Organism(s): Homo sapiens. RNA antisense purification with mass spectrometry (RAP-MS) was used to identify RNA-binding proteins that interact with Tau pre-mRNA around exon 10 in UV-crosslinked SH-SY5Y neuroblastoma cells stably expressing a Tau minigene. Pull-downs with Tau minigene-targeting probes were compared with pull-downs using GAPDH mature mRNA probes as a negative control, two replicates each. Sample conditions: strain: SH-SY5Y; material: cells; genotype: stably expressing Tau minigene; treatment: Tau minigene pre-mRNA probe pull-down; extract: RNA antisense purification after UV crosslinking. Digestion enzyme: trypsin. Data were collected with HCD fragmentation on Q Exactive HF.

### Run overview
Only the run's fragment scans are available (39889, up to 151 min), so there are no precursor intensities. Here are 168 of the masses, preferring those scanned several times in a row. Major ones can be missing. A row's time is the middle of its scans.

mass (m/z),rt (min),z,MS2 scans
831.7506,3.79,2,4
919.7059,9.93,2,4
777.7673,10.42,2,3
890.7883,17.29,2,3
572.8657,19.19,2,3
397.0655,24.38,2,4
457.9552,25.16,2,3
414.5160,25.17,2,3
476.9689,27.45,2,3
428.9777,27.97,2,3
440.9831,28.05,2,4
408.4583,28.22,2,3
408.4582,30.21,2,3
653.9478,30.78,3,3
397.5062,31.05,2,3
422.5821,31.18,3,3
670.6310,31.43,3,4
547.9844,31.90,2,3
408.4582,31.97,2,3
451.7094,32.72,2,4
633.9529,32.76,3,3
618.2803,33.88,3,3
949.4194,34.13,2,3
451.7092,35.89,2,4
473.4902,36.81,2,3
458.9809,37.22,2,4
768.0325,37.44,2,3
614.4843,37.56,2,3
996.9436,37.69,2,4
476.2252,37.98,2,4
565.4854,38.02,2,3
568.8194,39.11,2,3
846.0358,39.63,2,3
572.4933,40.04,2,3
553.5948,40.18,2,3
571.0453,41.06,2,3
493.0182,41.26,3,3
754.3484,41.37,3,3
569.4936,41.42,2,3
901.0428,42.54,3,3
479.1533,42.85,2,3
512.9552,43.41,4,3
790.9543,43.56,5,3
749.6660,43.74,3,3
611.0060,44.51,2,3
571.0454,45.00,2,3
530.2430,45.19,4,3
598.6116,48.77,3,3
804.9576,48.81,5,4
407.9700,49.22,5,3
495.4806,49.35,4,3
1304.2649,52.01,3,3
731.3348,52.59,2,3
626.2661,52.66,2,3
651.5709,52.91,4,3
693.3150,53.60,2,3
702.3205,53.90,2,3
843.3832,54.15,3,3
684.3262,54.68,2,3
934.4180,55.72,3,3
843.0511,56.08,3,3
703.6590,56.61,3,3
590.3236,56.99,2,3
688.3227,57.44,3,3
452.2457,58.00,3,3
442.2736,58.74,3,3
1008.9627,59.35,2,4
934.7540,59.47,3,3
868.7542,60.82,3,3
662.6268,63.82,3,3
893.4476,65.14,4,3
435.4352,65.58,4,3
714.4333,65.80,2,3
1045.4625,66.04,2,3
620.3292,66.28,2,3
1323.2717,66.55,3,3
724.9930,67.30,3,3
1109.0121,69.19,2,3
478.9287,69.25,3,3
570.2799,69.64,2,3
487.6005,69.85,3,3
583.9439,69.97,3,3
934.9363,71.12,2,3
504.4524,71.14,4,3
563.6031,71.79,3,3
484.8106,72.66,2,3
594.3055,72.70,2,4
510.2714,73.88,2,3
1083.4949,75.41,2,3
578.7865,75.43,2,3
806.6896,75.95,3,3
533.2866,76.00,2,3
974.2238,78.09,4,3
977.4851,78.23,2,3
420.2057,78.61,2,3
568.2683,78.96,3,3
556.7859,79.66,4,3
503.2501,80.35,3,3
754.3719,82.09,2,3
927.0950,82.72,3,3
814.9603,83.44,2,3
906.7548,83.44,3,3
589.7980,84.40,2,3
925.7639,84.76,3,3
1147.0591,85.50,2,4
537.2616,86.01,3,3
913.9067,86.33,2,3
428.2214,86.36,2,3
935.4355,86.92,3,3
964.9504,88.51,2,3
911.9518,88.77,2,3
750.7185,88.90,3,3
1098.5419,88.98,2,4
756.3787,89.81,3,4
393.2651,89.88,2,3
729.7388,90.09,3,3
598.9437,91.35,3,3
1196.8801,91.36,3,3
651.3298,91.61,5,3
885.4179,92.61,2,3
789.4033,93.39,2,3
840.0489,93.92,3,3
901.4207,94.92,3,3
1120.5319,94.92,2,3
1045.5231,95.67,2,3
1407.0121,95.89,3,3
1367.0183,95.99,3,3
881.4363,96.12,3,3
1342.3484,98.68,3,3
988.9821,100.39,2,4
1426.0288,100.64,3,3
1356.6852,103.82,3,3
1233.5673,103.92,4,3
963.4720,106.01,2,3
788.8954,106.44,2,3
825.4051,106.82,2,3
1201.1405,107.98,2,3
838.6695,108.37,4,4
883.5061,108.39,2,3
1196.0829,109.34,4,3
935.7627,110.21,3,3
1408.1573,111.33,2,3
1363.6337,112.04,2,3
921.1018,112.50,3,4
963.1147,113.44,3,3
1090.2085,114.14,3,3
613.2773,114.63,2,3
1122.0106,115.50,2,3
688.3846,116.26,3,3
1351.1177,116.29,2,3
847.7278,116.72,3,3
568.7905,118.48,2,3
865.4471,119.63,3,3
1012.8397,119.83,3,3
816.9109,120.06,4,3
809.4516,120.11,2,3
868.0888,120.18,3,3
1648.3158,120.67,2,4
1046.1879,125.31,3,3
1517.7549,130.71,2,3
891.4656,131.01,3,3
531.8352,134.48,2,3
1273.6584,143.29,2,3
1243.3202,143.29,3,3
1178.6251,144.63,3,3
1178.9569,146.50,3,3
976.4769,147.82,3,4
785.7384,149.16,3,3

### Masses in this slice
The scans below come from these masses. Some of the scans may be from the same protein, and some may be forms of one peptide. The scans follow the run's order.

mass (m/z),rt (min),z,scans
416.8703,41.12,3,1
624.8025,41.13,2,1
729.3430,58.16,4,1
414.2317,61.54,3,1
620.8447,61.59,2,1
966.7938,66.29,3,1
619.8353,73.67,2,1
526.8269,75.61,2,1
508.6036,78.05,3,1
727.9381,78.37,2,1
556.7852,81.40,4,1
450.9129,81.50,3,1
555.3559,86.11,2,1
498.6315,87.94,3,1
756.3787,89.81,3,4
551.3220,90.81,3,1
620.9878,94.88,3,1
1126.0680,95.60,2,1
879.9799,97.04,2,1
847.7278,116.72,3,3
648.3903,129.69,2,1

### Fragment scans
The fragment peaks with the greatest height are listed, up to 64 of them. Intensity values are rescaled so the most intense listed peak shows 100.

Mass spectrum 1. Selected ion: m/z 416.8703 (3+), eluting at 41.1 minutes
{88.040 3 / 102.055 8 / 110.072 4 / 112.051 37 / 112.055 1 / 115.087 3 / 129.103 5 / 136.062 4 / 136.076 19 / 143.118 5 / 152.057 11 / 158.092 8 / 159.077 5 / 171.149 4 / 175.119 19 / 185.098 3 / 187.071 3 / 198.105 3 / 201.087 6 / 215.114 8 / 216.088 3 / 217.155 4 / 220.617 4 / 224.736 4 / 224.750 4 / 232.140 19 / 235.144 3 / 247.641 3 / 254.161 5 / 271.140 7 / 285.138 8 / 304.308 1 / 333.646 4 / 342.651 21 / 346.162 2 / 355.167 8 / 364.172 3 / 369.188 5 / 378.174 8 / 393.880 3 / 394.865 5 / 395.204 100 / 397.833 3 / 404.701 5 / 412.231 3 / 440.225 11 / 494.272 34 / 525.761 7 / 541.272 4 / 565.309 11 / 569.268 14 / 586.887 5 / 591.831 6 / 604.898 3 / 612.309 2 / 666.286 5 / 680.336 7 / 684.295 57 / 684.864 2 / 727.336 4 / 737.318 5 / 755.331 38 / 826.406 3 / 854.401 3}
Ions assigned:
175.119 y1+ +R
232.140 y2+ +G
395.204 y3+ +Y
198.105 y3++
494.272 y4+ +V
247.641 y4++
565.309 y5+ +A
680.336 y6+ +D
254.161 b2+ +PR
369.188 b3+ +D
185.098 b3++
440.225 b4+ +A
220.617 b4++
569.268 b5+ +E
285.138 b5++
684.295 b6+ +D
342.651 b6++
755.331 b7+ +A
854.401 b8+ +V
158.092 y1-NH3+
215.114 y2-NH3+
666.286 b6-H2O+
333.646 b6-H2O++
737.318 b7-H2O+
412.231 a4+
541.272 a5+
727.336 a7+
826.406 a8+
159.077 internal DA-CO
187.071 internal DA
201.087 internal AE
88.040 Imm-D
102.055 Imm-E
136.076 Imm-Y
Matches:
#1 PRDAEDAVYGR (prob. 0.99)

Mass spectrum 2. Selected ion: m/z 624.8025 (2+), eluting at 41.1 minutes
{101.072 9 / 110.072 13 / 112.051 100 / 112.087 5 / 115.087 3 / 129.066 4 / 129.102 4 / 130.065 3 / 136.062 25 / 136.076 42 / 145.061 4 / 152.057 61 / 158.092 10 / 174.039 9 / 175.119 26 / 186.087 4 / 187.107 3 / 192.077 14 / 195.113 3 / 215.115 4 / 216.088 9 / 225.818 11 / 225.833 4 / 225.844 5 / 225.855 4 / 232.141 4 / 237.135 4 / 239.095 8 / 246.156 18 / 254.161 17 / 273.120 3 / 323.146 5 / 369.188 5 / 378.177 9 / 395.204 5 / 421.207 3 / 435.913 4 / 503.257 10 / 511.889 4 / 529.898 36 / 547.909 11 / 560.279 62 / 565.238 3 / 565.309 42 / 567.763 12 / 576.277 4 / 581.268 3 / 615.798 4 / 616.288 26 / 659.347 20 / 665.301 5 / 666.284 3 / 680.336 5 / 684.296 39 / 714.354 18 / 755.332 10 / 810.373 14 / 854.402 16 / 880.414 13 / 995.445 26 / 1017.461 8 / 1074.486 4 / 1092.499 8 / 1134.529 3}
The same neutral mass as scan 1, in a different charge state and at about the same time. The peaks in common include scan 1's b6+, b7+, b8+, y1+, y2+, y3+, y5+ and y6+.
Ions assigned:
175.119 y1+ +R
232.141 y2+ +G
395.204 y3+ +Y
565.309 y5+ +AV
680.336 y6+ +D
880.414 y8+ +AE
995.445 y9+ +D
576.277 y10++ +R
254.161 b2+ +PR
369.188 b3+ +D
684.296 b6+ +AED
755.332 b7+ +A
854.402 b8+ +V
1017.461 b9+ +Y
1074.486 b10+ +G
158.092 y1-NH3+
215.115 y2-NH3+
567.763 y10-NH3++
237.135 b2-NH3+
666.284 b6-H2O+
615.798 precursor-H2O++
616.288 precursor-NH3++
112.087 Imm-R-NH3
136.076 Imm-Y
Matches:
#1 PRDAEDAVYGR (prob. 0.99)

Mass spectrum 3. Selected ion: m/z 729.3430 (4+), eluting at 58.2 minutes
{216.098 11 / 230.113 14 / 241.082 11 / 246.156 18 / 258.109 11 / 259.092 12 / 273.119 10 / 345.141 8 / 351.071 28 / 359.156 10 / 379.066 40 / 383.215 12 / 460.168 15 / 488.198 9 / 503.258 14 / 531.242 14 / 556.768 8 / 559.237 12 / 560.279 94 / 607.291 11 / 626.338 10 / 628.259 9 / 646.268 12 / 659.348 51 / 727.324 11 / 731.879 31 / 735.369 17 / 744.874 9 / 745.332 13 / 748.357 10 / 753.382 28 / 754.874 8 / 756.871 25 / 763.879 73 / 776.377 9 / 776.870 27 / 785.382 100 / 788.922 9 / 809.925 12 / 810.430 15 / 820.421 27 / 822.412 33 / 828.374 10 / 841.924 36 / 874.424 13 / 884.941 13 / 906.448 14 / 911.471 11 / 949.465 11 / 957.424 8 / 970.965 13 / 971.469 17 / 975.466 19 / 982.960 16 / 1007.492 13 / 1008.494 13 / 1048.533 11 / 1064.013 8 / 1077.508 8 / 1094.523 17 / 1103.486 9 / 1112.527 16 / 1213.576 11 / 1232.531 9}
Ions assigned:
383.215 y3+ +AHR
626.338 y6+ +SGV
874.424 y8+ +TM[Oxidation]
975.466 y9+ +T
1112.527 y10+ +H
556.768 y10++
1213.576 y11+ +T
607.291 y11++
756.871 y14++ +GAK[Carbamyl]
785.382 y15++ +G
841.924 y16++ +L
906.448 y17++ +E
970.965 y18++ +E
531.242 b5+
646.268 b6+ +D
745.332 b7+ +V
1103.486 b10+ +TQE
1232.531 b11+ +E
911.471 y9-CH4SO+
1048.533 y10-CH4SO+
1094.523 y10-H2O+
748.357 y14-NH3++
753.382 y15-CH4SO++
776.377 y15-H2O++
776.870 y15-NH3++
809.925 y16-CH4SO++
628.259 b6-H2O+
727.324 b7-H2O+
828.374 b8-H2O+
957.424 b9-NH3+
345.141 internal TNE
359.156 internal TQE
460.168 internal TNED
488.198 internal TQEE
810.430 y16-CH4SO++ 13C
971.469 y18++ 13C
Matches:
#1 SVTNEDVTQEELGGAK[Carbamyl]THTTM[Oxidation]SGVAHR (prob. 0.70)
#2 other (prob. 0.30)

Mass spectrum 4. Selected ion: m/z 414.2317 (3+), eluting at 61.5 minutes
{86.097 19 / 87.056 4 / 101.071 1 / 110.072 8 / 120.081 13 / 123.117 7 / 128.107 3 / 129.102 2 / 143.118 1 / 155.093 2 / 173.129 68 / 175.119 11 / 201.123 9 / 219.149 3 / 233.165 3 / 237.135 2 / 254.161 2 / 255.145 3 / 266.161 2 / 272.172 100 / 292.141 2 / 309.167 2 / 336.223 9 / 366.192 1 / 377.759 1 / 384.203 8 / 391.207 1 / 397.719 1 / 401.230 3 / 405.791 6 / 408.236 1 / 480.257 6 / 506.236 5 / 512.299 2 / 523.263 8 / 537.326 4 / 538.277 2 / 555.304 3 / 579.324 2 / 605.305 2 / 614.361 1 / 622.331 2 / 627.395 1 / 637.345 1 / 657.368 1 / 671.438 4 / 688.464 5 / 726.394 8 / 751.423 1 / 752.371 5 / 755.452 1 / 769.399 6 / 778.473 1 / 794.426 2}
Ions assigned:
175.119 y1+ +R
272.172 y2+ +P
657.368 y5+ +K[Carbamyl]VD
794.426 y6+ +H
397.719 y6++
201.123 b2+ +SL
254.161 y2-H2O+
255.145 y2-NH3+
173.129 a2+
237.135 internal VH
309.167 internal HK[Carbamyl]
384.203 internal FVH
408.236 internal VHK[Carbamyl]
523.263 internal HK[Carbamyl]VD
555.304 internal FVHK[Carbamyl]
86.097 Imm-L/I
110.072 Imm-H
120.081 Imm-F
Matches:
#1 SLFVHK[Carbamyl]VDPR (prob. 0.90)

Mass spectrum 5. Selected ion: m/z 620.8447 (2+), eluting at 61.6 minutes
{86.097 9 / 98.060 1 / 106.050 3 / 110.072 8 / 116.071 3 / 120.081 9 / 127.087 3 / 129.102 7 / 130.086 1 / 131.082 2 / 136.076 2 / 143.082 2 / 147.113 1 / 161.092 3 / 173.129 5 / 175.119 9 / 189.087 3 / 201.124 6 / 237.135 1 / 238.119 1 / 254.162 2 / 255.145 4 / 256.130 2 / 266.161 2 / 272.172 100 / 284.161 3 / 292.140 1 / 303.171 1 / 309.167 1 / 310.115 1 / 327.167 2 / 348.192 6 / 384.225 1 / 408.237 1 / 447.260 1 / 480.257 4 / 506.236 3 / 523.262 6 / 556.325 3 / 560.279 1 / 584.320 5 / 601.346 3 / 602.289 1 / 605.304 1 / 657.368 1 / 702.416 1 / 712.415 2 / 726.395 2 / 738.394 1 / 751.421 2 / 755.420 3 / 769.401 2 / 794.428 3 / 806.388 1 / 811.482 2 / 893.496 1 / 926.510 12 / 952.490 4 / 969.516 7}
The same neutral mass as scan 4, in a different charge state and at about the same time. The peaks in common include scan 4's b2+, y1+, y2+, y5+ and y6+.
Ions assigned:
175.119 y1+ +R
272.172 y2+ +P
657.368 y5+ +K[Carbamyl]VD
794.428 y6+ +H
893.496 y7+ +V
201.124 b2+ +SL
348.192 b3+ +F
447.260 b4+ +V
584.320 b5+ +H
755.420 b6+ +K[Carbamyl]
969.516 b8+ +VD
254.162 y2-H2O+
255.145 y2-NH3+
738.394 b6-NH3+
952.490 b8-NH3+
173.129 a2+
556.325 a5+
237.135 internal VH
309.167 internal HK[Carbamyl]
408.237 internal VHK[Carbamyl]
523.262 internal HK[Carbamyl]VD
86.097 Imm-L/I
110.072 Imm-H
120.081 Imm-F
Matches:
#1 SLFVHK[Carbamyl]VDPR (prob. 0.85)
#2 other (prob. 0.15)

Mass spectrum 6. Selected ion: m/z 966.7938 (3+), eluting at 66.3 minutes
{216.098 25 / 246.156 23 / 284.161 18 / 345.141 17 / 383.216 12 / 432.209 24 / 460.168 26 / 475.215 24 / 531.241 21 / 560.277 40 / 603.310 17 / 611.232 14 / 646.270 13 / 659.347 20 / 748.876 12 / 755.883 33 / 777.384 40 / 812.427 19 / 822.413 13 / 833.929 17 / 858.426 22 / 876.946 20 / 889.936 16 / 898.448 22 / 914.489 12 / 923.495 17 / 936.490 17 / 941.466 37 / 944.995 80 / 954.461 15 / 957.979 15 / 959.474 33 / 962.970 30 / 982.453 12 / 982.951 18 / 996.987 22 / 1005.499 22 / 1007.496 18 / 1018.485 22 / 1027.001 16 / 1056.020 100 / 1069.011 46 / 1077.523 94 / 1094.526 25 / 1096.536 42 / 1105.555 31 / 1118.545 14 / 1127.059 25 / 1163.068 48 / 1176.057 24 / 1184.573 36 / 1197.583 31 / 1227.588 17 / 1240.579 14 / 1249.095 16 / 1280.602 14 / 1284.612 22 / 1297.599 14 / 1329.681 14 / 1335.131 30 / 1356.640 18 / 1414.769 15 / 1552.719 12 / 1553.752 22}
Ions assigned:
383.216 y3+ +AHR
858.426 y8+
959.474 y9+ +T
1096.536 y10+ +H
1197.583 y11+ +T
748.876 y14++ +GAK[Carbamyl]
1553.752 y15+ +G
777.384 y15++
833.929 y16++ +L
898.448 y17++ +E
962.970 y18++ +E
1027.001 y19++ +Q
1077.523 y20++ +T
1127.059 y21++ +V
1184.573 y22++ +D
1249.095 y23++ +E
1356.640 y25++ +TN
531.241 b5+
646.270 b6+ +D
941.466 y9-H2O+
889.936 y17-NH3++
954.461 y18-NH3++
1018.485 y19-NH3++
1069.011 y20-NH3++
1118.545 y21-NH3++
1176.057 y22-NH3++
1240.579 y23-NH3++
1297.599 y24-NH3++
216.098 internal TN
345.141 internal TNE
460.168 internal TNED
Matches:
#1 SVTNEDVTQEELGGAK[Carbamyl]THTTMSGVAHR (prob. 0.85)
#2 other (prob. 0.15)

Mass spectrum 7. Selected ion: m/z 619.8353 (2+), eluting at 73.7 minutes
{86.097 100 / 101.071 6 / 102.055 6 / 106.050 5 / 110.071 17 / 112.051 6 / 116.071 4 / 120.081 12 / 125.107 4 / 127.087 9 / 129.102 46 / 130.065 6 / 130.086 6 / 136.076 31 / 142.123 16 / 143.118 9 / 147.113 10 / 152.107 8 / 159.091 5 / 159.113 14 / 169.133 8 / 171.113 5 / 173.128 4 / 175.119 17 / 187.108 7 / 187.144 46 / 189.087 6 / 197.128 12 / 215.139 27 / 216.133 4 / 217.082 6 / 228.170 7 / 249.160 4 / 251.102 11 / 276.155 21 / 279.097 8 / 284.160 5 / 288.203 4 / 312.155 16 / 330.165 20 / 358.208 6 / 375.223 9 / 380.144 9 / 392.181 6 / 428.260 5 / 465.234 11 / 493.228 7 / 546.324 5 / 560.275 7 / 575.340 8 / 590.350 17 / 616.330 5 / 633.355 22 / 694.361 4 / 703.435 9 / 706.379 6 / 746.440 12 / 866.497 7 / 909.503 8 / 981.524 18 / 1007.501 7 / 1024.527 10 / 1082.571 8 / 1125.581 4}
Ions assigned:
276.155 y2+ +KE
375.223 y3+ +V
546.324 y4+ +K[Carbamyl]
633.355 y5+ +S
746.440 y6+ +I
909.503 y7+ +Y
1024.527 y8+ +D
1125.581 y9+ +T
215.139 b2+ +LT
330.165 b3+ +D
493.228 b4+ +Y
616.330 y5-NH3+
1007.501 y8-NH3+
197.128 b2-H2O+
312.155 b3-H2O+
187.144 a2+
465.234 a4+
189.087 internal TD-CO
217.082 internal TD
228.170 internal VK
251.102 internal DY-CO
279.097 internal DY
358.208 internal SK[Carbamyl]V
380.144 internal TDY
392.181 internal DYI
86.097 Imm-L/I
102.055 Imm-E
136.076 Imm-Y
Matches:
#1 LTDYISK[Carbamyl]VKE (prob. 0.90)

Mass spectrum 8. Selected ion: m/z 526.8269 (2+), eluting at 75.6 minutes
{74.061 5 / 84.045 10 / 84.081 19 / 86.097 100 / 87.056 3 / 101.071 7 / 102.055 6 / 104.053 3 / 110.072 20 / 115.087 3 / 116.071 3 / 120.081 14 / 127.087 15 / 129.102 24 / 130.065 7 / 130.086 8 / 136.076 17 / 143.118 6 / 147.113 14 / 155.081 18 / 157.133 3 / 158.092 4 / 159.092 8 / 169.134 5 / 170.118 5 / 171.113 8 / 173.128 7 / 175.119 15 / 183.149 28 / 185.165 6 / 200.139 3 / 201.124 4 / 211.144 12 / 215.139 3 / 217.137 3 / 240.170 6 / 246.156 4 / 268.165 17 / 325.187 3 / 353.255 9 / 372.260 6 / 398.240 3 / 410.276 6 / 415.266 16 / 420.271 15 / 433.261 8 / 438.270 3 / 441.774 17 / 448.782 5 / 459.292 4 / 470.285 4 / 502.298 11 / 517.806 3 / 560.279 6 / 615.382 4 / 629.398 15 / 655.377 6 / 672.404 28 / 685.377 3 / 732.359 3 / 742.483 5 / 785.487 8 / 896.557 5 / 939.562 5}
Ions assigned:
147.113 y1+ +K
415.266 y3+ +PK[Carbamyl]
502.298 y4+ +S
615.382 y5+ +L
672.404 y6+ +G
785.487 y7+ +L
441.774 y8++ +P
939.562 y9+ +G
470.285 y9++
171.113 b2+ +IG
268.165 b3+ +P
438.270 b5+ +LG
129.102 y1-H2O+
130.086 y1-NH3+
398.240 y3-NH3+
655.377 y6-NH3+
433.261 y8-NH3++
143.118 a2+
240.170 a3+
410.276 a5+
127.087 internal GP-CO
155.081 internal GP
173.128 internal LS-CO
183.149 internal PL-CO
201.124 internal LS
211.144 internal PL
325.187 internal GPLG
84.081 Imm-K-NH3
86.097 Imm-L/I
Matches:
#1 IGPLGLSPK[Carbamyl]K (prob. 0.85)
#2 other (prob. 0.15)

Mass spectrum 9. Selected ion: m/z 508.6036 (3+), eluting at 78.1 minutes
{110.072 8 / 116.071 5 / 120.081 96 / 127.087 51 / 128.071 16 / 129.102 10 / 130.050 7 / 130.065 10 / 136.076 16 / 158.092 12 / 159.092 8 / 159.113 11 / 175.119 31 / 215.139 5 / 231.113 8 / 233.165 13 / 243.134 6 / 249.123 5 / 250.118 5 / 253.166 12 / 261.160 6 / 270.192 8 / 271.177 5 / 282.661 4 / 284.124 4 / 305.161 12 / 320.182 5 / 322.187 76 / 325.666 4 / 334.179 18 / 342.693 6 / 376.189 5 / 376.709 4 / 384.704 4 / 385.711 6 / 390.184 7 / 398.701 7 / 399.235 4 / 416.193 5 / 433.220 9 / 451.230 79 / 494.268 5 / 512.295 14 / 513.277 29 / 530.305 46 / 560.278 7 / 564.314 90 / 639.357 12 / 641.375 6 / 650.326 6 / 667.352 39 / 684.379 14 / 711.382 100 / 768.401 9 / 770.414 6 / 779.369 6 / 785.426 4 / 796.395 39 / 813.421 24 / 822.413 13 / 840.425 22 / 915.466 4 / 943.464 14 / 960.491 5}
Ions assigned:
175.119 y1+ +R
322.187 y2+ +F
451.230 y3+ +E
564.314 y4+ +L
282.661 y4++
711.382 y5+ +F
840.425 y6+ +E
270.192 b2+ +LR
399.235 b3+ +E
513.277 b4+ +N
684.379 b5+ +K[Carbamyl]
342.693 b5++
813.421 b6+ +E
960.491 b7+ +F
158.092 y1-NH3+
305.161 y2-NH3+
433.220 y3-H2O+
822.413 y6-H2O+
253.166 b2-NH3+
127.087 b2-NH3++
667.352 b5-NH3+
334.179 b5-NH3++
796.395 b6-NH3+
398.701 b6-NH3++
943.464 b7-NH3+
785.426 a6+
215.139 internal LE-CO
233.165 internal FL-CO
243.134 internal LE
261.160 internal FL
120.081 Imm-F
Matches:
#1 LRENK[Carbamyl]EFLEFR (prob. 0.90)

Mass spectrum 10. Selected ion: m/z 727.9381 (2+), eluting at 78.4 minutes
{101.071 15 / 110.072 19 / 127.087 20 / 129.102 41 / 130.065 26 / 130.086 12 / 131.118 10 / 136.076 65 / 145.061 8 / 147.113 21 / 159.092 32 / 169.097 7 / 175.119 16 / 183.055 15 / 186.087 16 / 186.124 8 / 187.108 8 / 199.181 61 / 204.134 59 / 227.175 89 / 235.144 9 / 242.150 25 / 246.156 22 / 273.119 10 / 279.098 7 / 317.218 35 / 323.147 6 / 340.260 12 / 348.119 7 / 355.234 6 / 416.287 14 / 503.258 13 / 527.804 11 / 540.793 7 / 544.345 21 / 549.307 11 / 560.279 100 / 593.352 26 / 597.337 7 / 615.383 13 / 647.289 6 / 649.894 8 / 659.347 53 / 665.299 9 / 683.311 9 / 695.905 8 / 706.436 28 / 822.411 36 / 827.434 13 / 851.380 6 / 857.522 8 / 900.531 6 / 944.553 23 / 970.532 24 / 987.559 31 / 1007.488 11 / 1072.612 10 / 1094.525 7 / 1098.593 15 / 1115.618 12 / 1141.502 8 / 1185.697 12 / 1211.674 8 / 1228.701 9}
Ions assigned:
147.113 y1+ +K
204.134 y2+ +G
317.218 y3+ +I
416.287 y4+ +V
544.345 y6+ +GA
615.383 y7+ +A
900.531 y9+ +K[Carbamyl]N
987.559 y10+ +S
1115.618 y11+ +Q
1228.701 y12+ +L
227.175 b2+ +IL
340.260 b3+ +L
129.102 y1-H2O+
130.086 y1-NH3+
186.124 y2-H2O+
187.108 y2-NH3+
970.532 y10-NH3+
1098.593 y11-NH3+
549.307 y11-H2O++
1211.674 y12-NH3+
199.181 a2+
355.234 internal LLQ
101.071 Imm-Q
Matches:
#1 ILLQSK[Carbamyl]NAGAVIGK (prob. 0.90)

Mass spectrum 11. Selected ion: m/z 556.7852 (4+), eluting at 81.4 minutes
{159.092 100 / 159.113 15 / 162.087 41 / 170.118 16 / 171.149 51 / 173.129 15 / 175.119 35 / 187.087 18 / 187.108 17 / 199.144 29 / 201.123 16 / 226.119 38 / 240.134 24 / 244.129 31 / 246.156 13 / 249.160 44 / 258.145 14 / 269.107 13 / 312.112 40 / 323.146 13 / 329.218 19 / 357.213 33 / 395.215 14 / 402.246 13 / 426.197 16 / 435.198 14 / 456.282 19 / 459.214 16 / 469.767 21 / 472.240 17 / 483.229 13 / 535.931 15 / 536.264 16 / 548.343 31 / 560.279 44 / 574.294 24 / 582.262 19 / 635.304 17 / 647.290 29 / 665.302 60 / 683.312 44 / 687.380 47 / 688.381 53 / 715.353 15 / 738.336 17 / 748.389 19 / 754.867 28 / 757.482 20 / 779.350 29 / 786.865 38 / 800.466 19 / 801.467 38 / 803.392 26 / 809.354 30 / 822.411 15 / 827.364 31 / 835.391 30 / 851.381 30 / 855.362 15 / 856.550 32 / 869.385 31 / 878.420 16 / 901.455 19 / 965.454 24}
Ions assigned:
175.119 y1+ +R
459.214 y3+ +HM[Oxidation]
738.336 y12++
786.865 y13++ +P
835.391 y14++ +P
199.144 b2+ +VV
395.215 y3-CH4SO+
754.867 y13-CH4SO++
803.392 y14-CH4SO++
171.149 a2+
159.092 Imm-W
Matches:
#1 VVVSGLPPSGSWQDLKDHM[Oxidation]R (prob. 0.35)
#2 other (prob. 0.65)

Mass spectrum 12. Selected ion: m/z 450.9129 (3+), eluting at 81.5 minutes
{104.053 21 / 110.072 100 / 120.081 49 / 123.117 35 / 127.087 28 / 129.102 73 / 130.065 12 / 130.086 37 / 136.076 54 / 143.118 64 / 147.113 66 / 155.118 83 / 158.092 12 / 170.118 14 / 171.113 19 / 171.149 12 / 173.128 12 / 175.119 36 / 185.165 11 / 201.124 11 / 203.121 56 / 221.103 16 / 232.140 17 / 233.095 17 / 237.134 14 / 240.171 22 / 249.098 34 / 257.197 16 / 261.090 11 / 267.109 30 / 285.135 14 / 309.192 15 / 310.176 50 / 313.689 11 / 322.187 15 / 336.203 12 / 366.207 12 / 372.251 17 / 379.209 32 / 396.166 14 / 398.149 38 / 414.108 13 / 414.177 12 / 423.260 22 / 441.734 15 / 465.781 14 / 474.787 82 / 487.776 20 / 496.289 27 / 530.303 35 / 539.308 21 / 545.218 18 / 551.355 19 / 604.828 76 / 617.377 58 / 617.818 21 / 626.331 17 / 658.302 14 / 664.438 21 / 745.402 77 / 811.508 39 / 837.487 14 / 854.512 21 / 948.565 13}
Ions assigned: no assignments
Matches: no reliable match

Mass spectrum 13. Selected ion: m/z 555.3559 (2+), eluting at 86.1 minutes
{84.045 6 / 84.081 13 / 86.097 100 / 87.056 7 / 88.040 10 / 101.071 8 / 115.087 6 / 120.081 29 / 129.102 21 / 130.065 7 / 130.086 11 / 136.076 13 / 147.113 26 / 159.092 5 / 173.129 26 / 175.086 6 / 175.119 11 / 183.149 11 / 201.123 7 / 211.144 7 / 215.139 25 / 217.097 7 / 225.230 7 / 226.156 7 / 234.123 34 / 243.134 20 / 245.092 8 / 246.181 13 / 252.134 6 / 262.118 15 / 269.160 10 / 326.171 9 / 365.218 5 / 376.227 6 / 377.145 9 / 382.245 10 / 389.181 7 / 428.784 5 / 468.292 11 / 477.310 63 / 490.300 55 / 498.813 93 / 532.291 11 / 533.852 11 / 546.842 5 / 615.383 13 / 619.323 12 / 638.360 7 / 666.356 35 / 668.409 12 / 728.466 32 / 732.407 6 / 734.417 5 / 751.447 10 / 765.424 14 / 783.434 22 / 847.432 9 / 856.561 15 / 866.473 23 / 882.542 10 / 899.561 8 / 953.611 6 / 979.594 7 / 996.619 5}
Ions assigned:
147.113 y1+ +K
246.181 y2+ +V
615.383 y5+ +QQL
728.466 y6+ +I
899.561 y7+ +K[Carbamyl]
996.619 y8+ +P
498.813 y8++
211.144 b2+ +IP
382.245 b3+ +K[Carbamyl]
751.447 b6+ +IQQ
376.227 b6++
129.102 y1-H2O+
130.086 y1-NH3+
882.542 y7-NH3+
979.594 y8-NH3+
490.300 y8-NH3++
365.218 b3-NH3+
734.417 b6-NH3+
183.149 a2+
546.842 precursor-NH3++
269.160 internal PK[Carbamyl]
638.360 internal PK[Carbamyl]IQQ
84.045 Imm-Q-NH3
84.081 Imm-K-NH3
86.097 Imm-L/I
101.071 Imm-Q
Matches:
#1 IPK[Carbamyl]IQQLVK (prob. 0.85)
#2 other (prob. 0.15)

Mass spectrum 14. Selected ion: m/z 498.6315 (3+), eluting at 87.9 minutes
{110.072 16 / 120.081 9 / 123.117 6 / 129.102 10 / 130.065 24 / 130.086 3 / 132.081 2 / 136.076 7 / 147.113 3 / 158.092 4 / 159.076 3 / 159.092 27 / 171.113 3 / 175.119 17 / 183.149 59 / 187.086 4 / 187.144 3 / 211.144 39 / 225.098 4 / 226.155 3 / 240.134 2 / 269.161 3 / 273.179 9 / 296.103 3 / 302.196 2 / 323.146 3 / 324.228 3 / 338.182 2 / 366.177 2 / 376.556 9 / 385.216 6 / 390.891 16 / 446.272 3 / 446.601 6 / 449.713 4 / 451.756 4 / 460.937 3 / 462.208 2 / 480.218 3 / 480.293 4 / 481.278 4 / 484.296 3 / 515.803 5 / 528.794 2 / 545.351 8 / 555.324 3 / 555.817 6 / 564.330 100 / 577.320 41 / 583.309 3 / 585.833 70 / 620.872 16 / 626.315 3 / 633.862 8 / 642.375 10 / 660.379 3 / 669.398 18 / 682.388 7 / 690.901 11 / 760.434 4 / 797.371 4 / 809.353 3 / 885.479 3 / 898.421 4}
Ions assigned:
175.119 y1+ +R
545.351 y4+ +TIR
273.179 y4++
660.379 y5+ +D
451.756 y7++ +LE
585.833 y9++ +PK[Carbamyl]
390.891 y9+++
642.375 y10++ +I
690.901 y11++ +P
460.937 y11+++
211.144 b2+ +LP
324.228 b3+ +I
158.092 y1-NH3+
885.479 y7-NH3+
528.794 y8-NH3++
577.320 y9-NH3++
633.862 y10-NH3++
682.388 y11-NH3++
183.149 a2+
269.161 internal PK[Carbamyl]
626.315 internal PK[Carbamyl]LED
Matches:
#1 LPIPK[Carbamyl]LEDTIRR (prob. 0.45)
#2 [Carbamyl]-LPIPKLEDTIRR (prob. 0.10)
#3 other (prob. 0.45)

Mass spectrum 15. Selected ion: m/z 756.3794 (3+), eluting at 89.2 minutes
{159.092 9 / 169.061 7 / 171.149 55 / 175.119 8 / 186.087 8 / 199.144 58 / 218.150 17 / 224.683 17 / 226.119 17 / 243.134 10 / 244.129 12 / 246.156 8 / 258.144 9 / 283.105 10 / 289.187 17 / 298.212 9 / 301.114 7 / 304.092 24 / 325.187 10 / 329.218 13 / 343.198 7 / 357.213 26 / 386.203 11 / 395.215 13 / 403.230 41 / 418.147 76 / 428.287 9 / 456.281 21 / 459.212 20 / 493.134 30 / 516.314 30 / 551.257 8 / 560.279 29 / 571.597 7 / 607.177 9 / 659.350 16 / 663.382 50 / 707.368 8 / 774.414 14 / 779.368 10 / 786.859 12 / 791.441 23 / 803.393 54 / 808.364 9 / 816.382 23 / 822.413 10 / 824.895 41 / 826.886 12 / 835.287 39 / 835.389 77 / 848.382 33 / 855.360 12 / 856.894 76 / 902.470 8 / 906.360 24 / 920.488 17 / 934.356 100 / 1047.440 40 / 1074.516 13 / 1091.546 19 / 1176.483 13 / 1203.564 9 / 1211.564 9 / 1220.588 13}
Ions assigned:
175.119 y1+ +R
459.212 y3+ +HM[Oxidation]
551.257 y8++
808.364 y13++
856.894 y14++ +P
199.144 b2+ +VV
298.212 b3+ +V
395.215 y3-CH4SO+
824.895 y14-CH4SO++
848.382 y14-NH3++
171.149 a2+
159.092 Imm-W
Matches:
#1 VVVSGLPPSGSWQDLK[Carbamyl]DHM[Oxidation]R (prob. 0.30)
#2 other (prob. 0.70)

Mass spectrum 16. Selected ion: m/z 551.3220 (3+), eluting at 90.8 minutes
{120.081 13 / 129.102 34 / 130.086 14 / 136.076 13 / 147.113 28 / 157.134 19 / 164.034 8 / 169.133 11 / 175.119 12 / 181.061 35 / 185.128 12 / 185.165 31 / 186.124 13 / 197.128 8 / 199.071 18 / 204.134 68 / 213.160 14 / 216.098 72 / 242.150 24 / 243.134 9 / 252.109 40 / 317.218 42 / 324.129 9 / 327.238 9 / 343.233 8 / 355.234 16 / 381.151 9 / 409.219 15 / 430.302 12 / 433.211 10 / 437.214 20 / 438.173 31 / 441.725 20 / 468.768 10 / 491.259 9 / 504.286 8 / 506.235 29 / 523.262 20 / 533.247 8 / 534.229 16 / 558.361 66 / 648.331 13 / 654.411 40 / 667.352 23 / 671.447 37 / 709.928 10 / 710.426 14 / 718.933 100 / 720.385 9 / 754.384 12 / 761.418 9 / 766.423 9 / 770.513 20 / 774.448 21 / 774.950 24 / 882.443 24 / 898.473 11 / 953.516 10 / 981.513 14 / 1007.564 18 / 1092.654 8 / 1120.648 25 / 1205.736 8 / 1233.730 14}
Ions assigned:
147.113 y1+ +K
204.134 y2+ +G
317.218 y3+ +I
430.302 y4+ +L
558.361 y6+ +GA
671.447 y7+ +I
770.513 y8+ +V
654.411 y13++
718.933 y14++ +E
216.098 b2+ +SQ
754.384 b7+
882.443 b8+ +Q
441.725 b8++
981.513 b9+ +V
491.259 b9++
129.102 y1-H2O+
130.086 y1-NH3+
186.124 y2-H2O+
709.928 y14-H2O++
710.426 y14-NH3++
774.448 y15-NH3++
199.071 b2-NH3+
433.211 b8-NH3++
953.516 a9+
157.134 internal AL-CO
169.133 internal PV-CO
185.128 internal AL
185.165 internal VI-CO
197.128 internal PV
213.160 internal VI
242.150 internal IGA
355.234 internal IGAL
774.950 y15-NH3++ 13C
Matches:
#1 SQEGRPVQVIGALIGK (prob. 0.99)

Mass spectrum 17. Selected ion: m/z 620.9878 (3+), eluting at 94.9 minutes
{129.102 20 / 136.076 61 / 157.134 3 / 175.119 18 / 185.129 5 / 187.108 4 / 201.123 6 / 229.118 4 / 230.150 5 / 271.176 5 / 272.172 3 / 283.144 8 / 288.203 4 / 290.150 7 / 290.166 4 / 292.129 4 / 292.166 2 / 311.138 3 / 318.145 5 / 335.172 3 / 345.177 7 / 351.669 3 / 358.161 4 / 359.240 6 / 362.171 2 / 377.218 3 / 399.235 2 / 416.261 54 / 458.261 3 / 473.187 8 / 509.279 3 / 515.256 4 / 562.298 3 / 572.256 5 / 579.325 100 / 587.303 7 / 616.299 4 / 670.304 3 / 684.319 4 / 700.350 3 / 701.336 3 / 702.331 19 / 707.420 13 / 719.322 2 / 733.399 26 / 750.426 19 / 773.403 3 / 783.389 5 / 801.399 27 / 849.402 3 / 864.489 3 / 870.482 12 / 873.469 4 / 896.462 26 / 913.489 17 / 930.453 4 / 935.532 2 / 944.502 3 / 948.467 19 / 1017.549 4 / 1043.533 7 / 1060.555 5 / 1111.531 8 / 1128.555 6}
Ions assigned:
175.119 y1+ +R
288.203 y2+ +I
359.240 y3+ +A
416.261 y4+ +G
579.325 y5+ +Y
290.166 y5++
750.426 y6+ +K[Carbamyl]
913.489 y7+ +Y
1060.555 y8+ +F
230.150 b2+ +TK
345.177 b3+ +D
458.261 b4+ +I
587.303 b5+ +E
702.331 b6+ +D
351.669 b6++
801.399 b7+ +V
948.467 b8+ +F
1111.531 b9+ +Y
271.176 y2-NH3+
399.235 y4-NH3+
562.298 y5-NH3+
733.399 y6-NH3+
896.462 y7-NH3+
1043.533 y8-NH3+
684.319 b6-H2O+
783.389 b7-H2O+
930.453 b8-H2O+
773.403 a7+
157.134 internal AI-CO
185.129 internal AI
201.123 internal DI-CO
229.118 internal DI
283.144 internal FY-CO
292.129 internal YGA
311.138 internal FY
335.172 internal YK[Carbamyl]
358.161 internal DIE
362.171 internal DVF
473.187 internal DIED
136.076 Imm-Y
Matches:
#1 TKDIEDVFYK[Carbamyl]YGAIR (prob. 0.90)

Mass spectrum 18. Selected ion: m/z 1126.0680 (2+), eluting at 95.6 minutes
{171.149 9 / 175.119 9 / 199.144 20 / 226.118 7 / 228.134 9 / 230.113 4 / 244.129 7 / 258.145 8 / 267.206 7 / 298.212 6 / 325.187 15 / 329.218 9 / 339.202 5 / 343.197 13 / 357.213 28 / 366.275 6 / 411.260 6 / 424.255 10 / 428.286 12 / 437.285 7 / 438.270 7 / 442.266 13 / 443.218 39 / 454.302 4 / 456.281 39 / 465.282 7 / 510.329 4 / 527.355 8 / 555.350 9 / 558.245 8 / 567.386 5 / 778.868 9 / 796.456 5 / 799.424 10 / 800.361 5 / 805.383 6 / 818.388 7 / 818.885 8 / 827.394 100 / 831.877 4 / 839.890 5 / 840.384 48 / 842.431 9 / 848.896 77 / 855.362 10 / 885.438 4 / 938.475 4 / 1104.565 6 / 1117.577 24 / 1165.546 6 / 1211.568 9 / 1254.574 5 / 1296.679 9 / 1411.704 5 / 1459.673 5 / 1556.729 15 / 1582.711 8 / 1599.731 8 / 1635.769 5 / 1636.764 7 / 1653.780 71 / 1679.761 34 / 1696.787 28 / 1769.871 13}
Ions assigned: no assignments
Matches: not identified

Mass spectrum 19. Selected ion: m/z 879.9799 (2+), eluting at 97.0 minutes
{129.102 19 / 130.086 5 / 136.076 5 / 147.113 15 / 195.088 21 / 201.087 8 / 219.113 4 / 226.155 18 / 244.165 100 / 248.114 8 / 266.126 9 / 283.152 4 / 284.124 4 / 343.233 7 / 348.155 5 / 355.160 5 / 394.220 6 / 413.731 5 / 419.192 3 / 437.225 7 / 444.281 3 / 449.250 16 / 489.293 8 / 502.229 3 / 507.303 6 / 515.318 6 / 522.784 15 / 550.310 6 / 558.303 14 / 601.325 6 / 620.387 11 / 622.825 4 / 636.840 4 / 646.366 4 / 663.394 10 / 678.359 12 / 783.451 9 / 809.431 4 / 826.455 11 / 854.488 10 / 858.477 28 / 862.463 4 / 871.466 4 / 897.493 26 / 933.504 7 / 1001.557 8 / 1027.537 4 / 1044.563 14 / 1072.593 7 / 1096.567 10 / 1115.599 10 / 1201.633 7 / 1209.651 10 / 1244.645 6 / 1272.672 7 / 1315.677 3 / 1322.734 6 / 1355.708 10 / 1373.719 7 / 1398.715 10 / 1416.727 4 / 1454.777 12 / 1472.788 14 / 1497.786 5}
Ions assigned:
147.113 y1+ +K
244.165 y2+ +P
343.233 y3+ +V
444.281 y4+ +T
515.318 y5+ +A
862.463 y8+ +FAE
933.504 y9+ +A
1096.567 y10+ +Y
1209.651 y11+ +L
1322.734 y12+ +L
195.088 b2+ +HG
266.126 b3+ +A
437.225 b4+ +K[Carbamyl]
550.310 b5+ +L
663.394 b6+ +L
826.455 b7+ +Y
897.493 b8+ +A
449.250 b8++
1044.563 b9+ +F
522.784 b9++
1115.599 b10+ +A
558.303 b10++
1244.645 b11+ +E
622.825 b11++
1315.677 b12+ +A
1416.727 b13+ +T
129.102 y1-H2O+
130.086 y1-NH3+
226.155 y2-H2O+
248.114 b3-H2O+
646.366 b6-NH3+
809.431 b7-NH3+
1027.537 b9-NH3+
1398.715 b13-H2O+
1497.786 b14-H2O+
871.466 precursor-NH3++
201.087 internal AE
219.113 internal AF
348.155 internal FAE
419.192 internal AFAE
136.076 Imm-Y
Matches:
#1 HGAK[Carbamyl]LLYAFAEATVPK (prob. 0.90)

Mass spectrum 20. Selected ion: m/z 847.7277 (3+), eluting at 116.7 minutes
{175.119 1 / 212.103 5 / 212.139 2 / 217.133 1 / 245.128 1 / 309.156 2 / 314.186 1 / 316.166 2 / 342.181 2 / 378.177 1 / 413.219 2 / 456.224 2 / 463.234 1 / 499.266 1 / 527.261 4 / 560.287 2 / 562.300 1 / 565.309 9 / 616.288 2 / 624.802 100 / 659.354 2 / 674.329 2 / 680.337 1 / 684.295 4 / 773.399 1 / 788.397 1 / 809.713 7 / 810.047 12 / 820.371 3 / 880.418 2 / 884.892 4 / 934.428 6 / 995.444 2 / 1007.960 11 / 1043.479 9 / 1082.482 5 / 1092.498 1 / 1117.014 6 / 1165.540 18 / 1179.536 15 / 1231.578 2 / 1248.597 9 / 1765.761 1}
Compared with scan 2, the neutral mass is about 1292.57 Da heavier. The peaks in common include scan 2's y1+, y5+, y6+, y8+ and y9+.
Ions assigned:
175.119 y1+ +R
565.309 y5+
680.337 y6+ +D
880.418 y8+ +AE
995.444 y9+ +D
1248.597 y11+ +PR
624.802 y11++
820.371 y14++ +FED
884.892 y15++ +E
934.428 y16++ +V
1007.960 y17++ +F
1043.479 y18++ +A
1117.014 y19++ +F
1165.540 y20++ +P
809.713 y21+++ +P
212.103 b3+ +GGP
309.156 b4+ +P
456.224 b5+ +F
527.261 b6+ +A
674.329 b7+ +F
773.399 b8+ +V
378.177 y3-NH3+
1231.578 y11-NH3+
616.288 y11-NH3++
499.266 a6+
217.133 internal PF-CO
245.128 internal PF
316.166 internal PFA
342.181 internal PPF
413.219 internal PPFA
463.234 internal PFAF
560.287 internal PPFAF
562.300 internal PFAFV
659.354 internal PPFAFV
684.295 internal PRDAED
810.047 y21+++ 13C
Matches:
#1 GGPPFAFVEFEDPRDAEDAVYGR (prob. 0.99)

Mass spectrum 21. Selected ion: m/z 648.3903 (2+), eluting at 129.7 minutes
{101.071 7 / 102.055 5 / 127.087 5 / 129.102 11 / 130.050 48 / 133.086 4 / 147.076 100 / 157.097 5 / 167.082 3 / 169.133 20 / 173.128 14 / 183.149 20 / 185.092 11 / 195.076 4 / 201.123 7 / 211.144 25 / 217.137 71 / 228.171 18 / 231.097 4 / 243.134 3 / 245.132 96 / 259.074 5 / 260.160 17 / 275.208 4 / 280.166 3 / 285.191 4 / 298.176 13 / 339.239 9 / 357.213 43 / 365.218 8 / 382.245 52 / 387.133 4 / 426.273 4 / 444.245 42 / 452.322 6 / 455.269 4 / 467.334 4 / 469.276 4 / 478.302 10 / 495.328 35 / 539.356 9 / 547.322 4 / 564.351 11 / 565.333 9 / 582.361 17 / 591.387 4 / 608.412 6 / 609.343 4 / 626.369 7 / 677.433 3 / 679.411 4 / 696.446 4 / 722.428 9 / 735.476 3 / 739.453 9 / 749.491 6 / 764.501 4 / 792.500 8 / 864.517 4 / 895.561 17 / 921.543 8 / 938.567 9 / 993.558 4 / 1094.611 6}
Ions assigned:
147.076 y1+ +Q
260.160 y2+ +L
357.213 y3+ +P
444.245 y4+ +S
938.567 y8+
245.132 b2+ +IM
455.269 b4+ +IP
739.453 b6+ +LK[Carbamyl]
130.050 y1-NH3+
243.134 y2-NH3+
722.428 b6-NH3+
217.137 a2+
157.097 internal SP-CO
167.082 internal SP-H2O
173.128 internal IS-CO
183.149 internal IP-CO
185.092 internal SP
201.123 internal IS
211.144 internal IP
280.166 internal ISP-H2O
285.191 internal LK[Carbamyl]
298.176 internal ISP
382.245 internal PLK[Carbamyl]
469.276 internal K[Carbamyl]ISP
495.328 internal IPLK[Carbamyl]
582.361 internal PLK[Carbamyl]IS
679.411 internal PLK[Carbamyl]ISP
101.071 Imm-Q
Matches:
#1 IMIPLK[Carbamyl]ISPLQ (prob. 0.90)

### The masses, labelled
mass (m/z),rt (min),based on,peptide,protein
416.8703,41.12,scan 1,PRDAEDAVYGR,SRSF1
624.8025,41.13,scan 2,PRDAEDAVYGR,SRSF1
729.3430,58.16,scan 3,SVTNEDVTQEELGGAK[Carbamyl]THTTM[Oxidation]SGVAHR (uncertain),"PCCB, if the peptide is right"
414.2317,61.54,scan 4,SLFVHK[Carbamyl]VDPR,NIPSNAP1
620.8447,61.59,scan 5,SLFVHK[Carbamyl]VDPR,NIPSNAP1
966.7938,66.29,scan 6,SVTNEDVTQEELGGAK[Carbamyl]THTTMSGVAHR,PCCB
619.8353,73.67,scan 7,LTDYISK[Carbamyl]VKE,ARL6IP5
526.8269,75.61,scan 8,IGPLGLSPK[Carbamyl]K,RPL12
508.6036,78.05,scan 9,LRENK[Carbamyl]EFLEFR,NIPSNAP2
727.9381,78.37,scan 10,ILLQSK[Carbamyl]NAGAVIGK,HNRNPK
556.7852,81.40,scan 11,VVVSGLPPSGSWQDLKDHM[Oxidation]R (only a guess),"SRSF1, if the peptide is right"
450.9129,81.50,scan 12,unassigned,-
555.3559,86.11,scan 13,IPK[Carbamyl]IQQLVK,HSPA5
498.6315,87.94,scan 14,LPIPK[Carbamyl]LEDTIRR (only a guess),"CPT2, if the peptide is right"
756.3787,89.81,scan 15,VVVSGLPPSGSWQDLK[Carbamyl]DHM[Oxidation]R (only a guess),"SRSF1, if the peptide is right"
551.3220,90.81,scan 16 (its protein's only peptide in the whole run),SQEGRPVQVIGALIGK,COPS6 (rests on one peptide)
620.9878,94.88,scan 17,TKDIEDVFYK[Carbamyl]YGAIR,SRSF1
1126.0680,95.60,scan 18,unassigned,-
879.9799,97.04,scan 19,HGAK[Carbamyl]LLYAFAEATVPK,PCCB
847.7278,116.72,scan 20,GGPPFAFVEFEDPRDAEDAVYGR,SRSF1
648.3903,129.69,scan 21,IMIPLK[Carbamyl]ISPLQ,NIPSNAP1

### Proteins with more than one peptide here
- Scans 1, 2, 17 and 20: 3 peptides of Serine/arginine-rich splicing factor 1 (SRSF1, Q07955). These scans cover residues 29-43 and 52-74 of its 248 residues. Scans 11 and 15 may belong here too.
- Scans 4, 5 and 21: 2 peptides of Protein NipSnap homolog 1 (NIPSNAP1, Q9BPW8). These scans cover residues 46-55 and 274-284 of its 284 residues.
- Scans 6 and 19: 2 peptides of Propionyl-CoA carboxylase beta chain, mitochondrial (PCCB, P05166). These scans cover residues 233-259 and 411-426 of its 539 residues. Scan 3 may belong here too.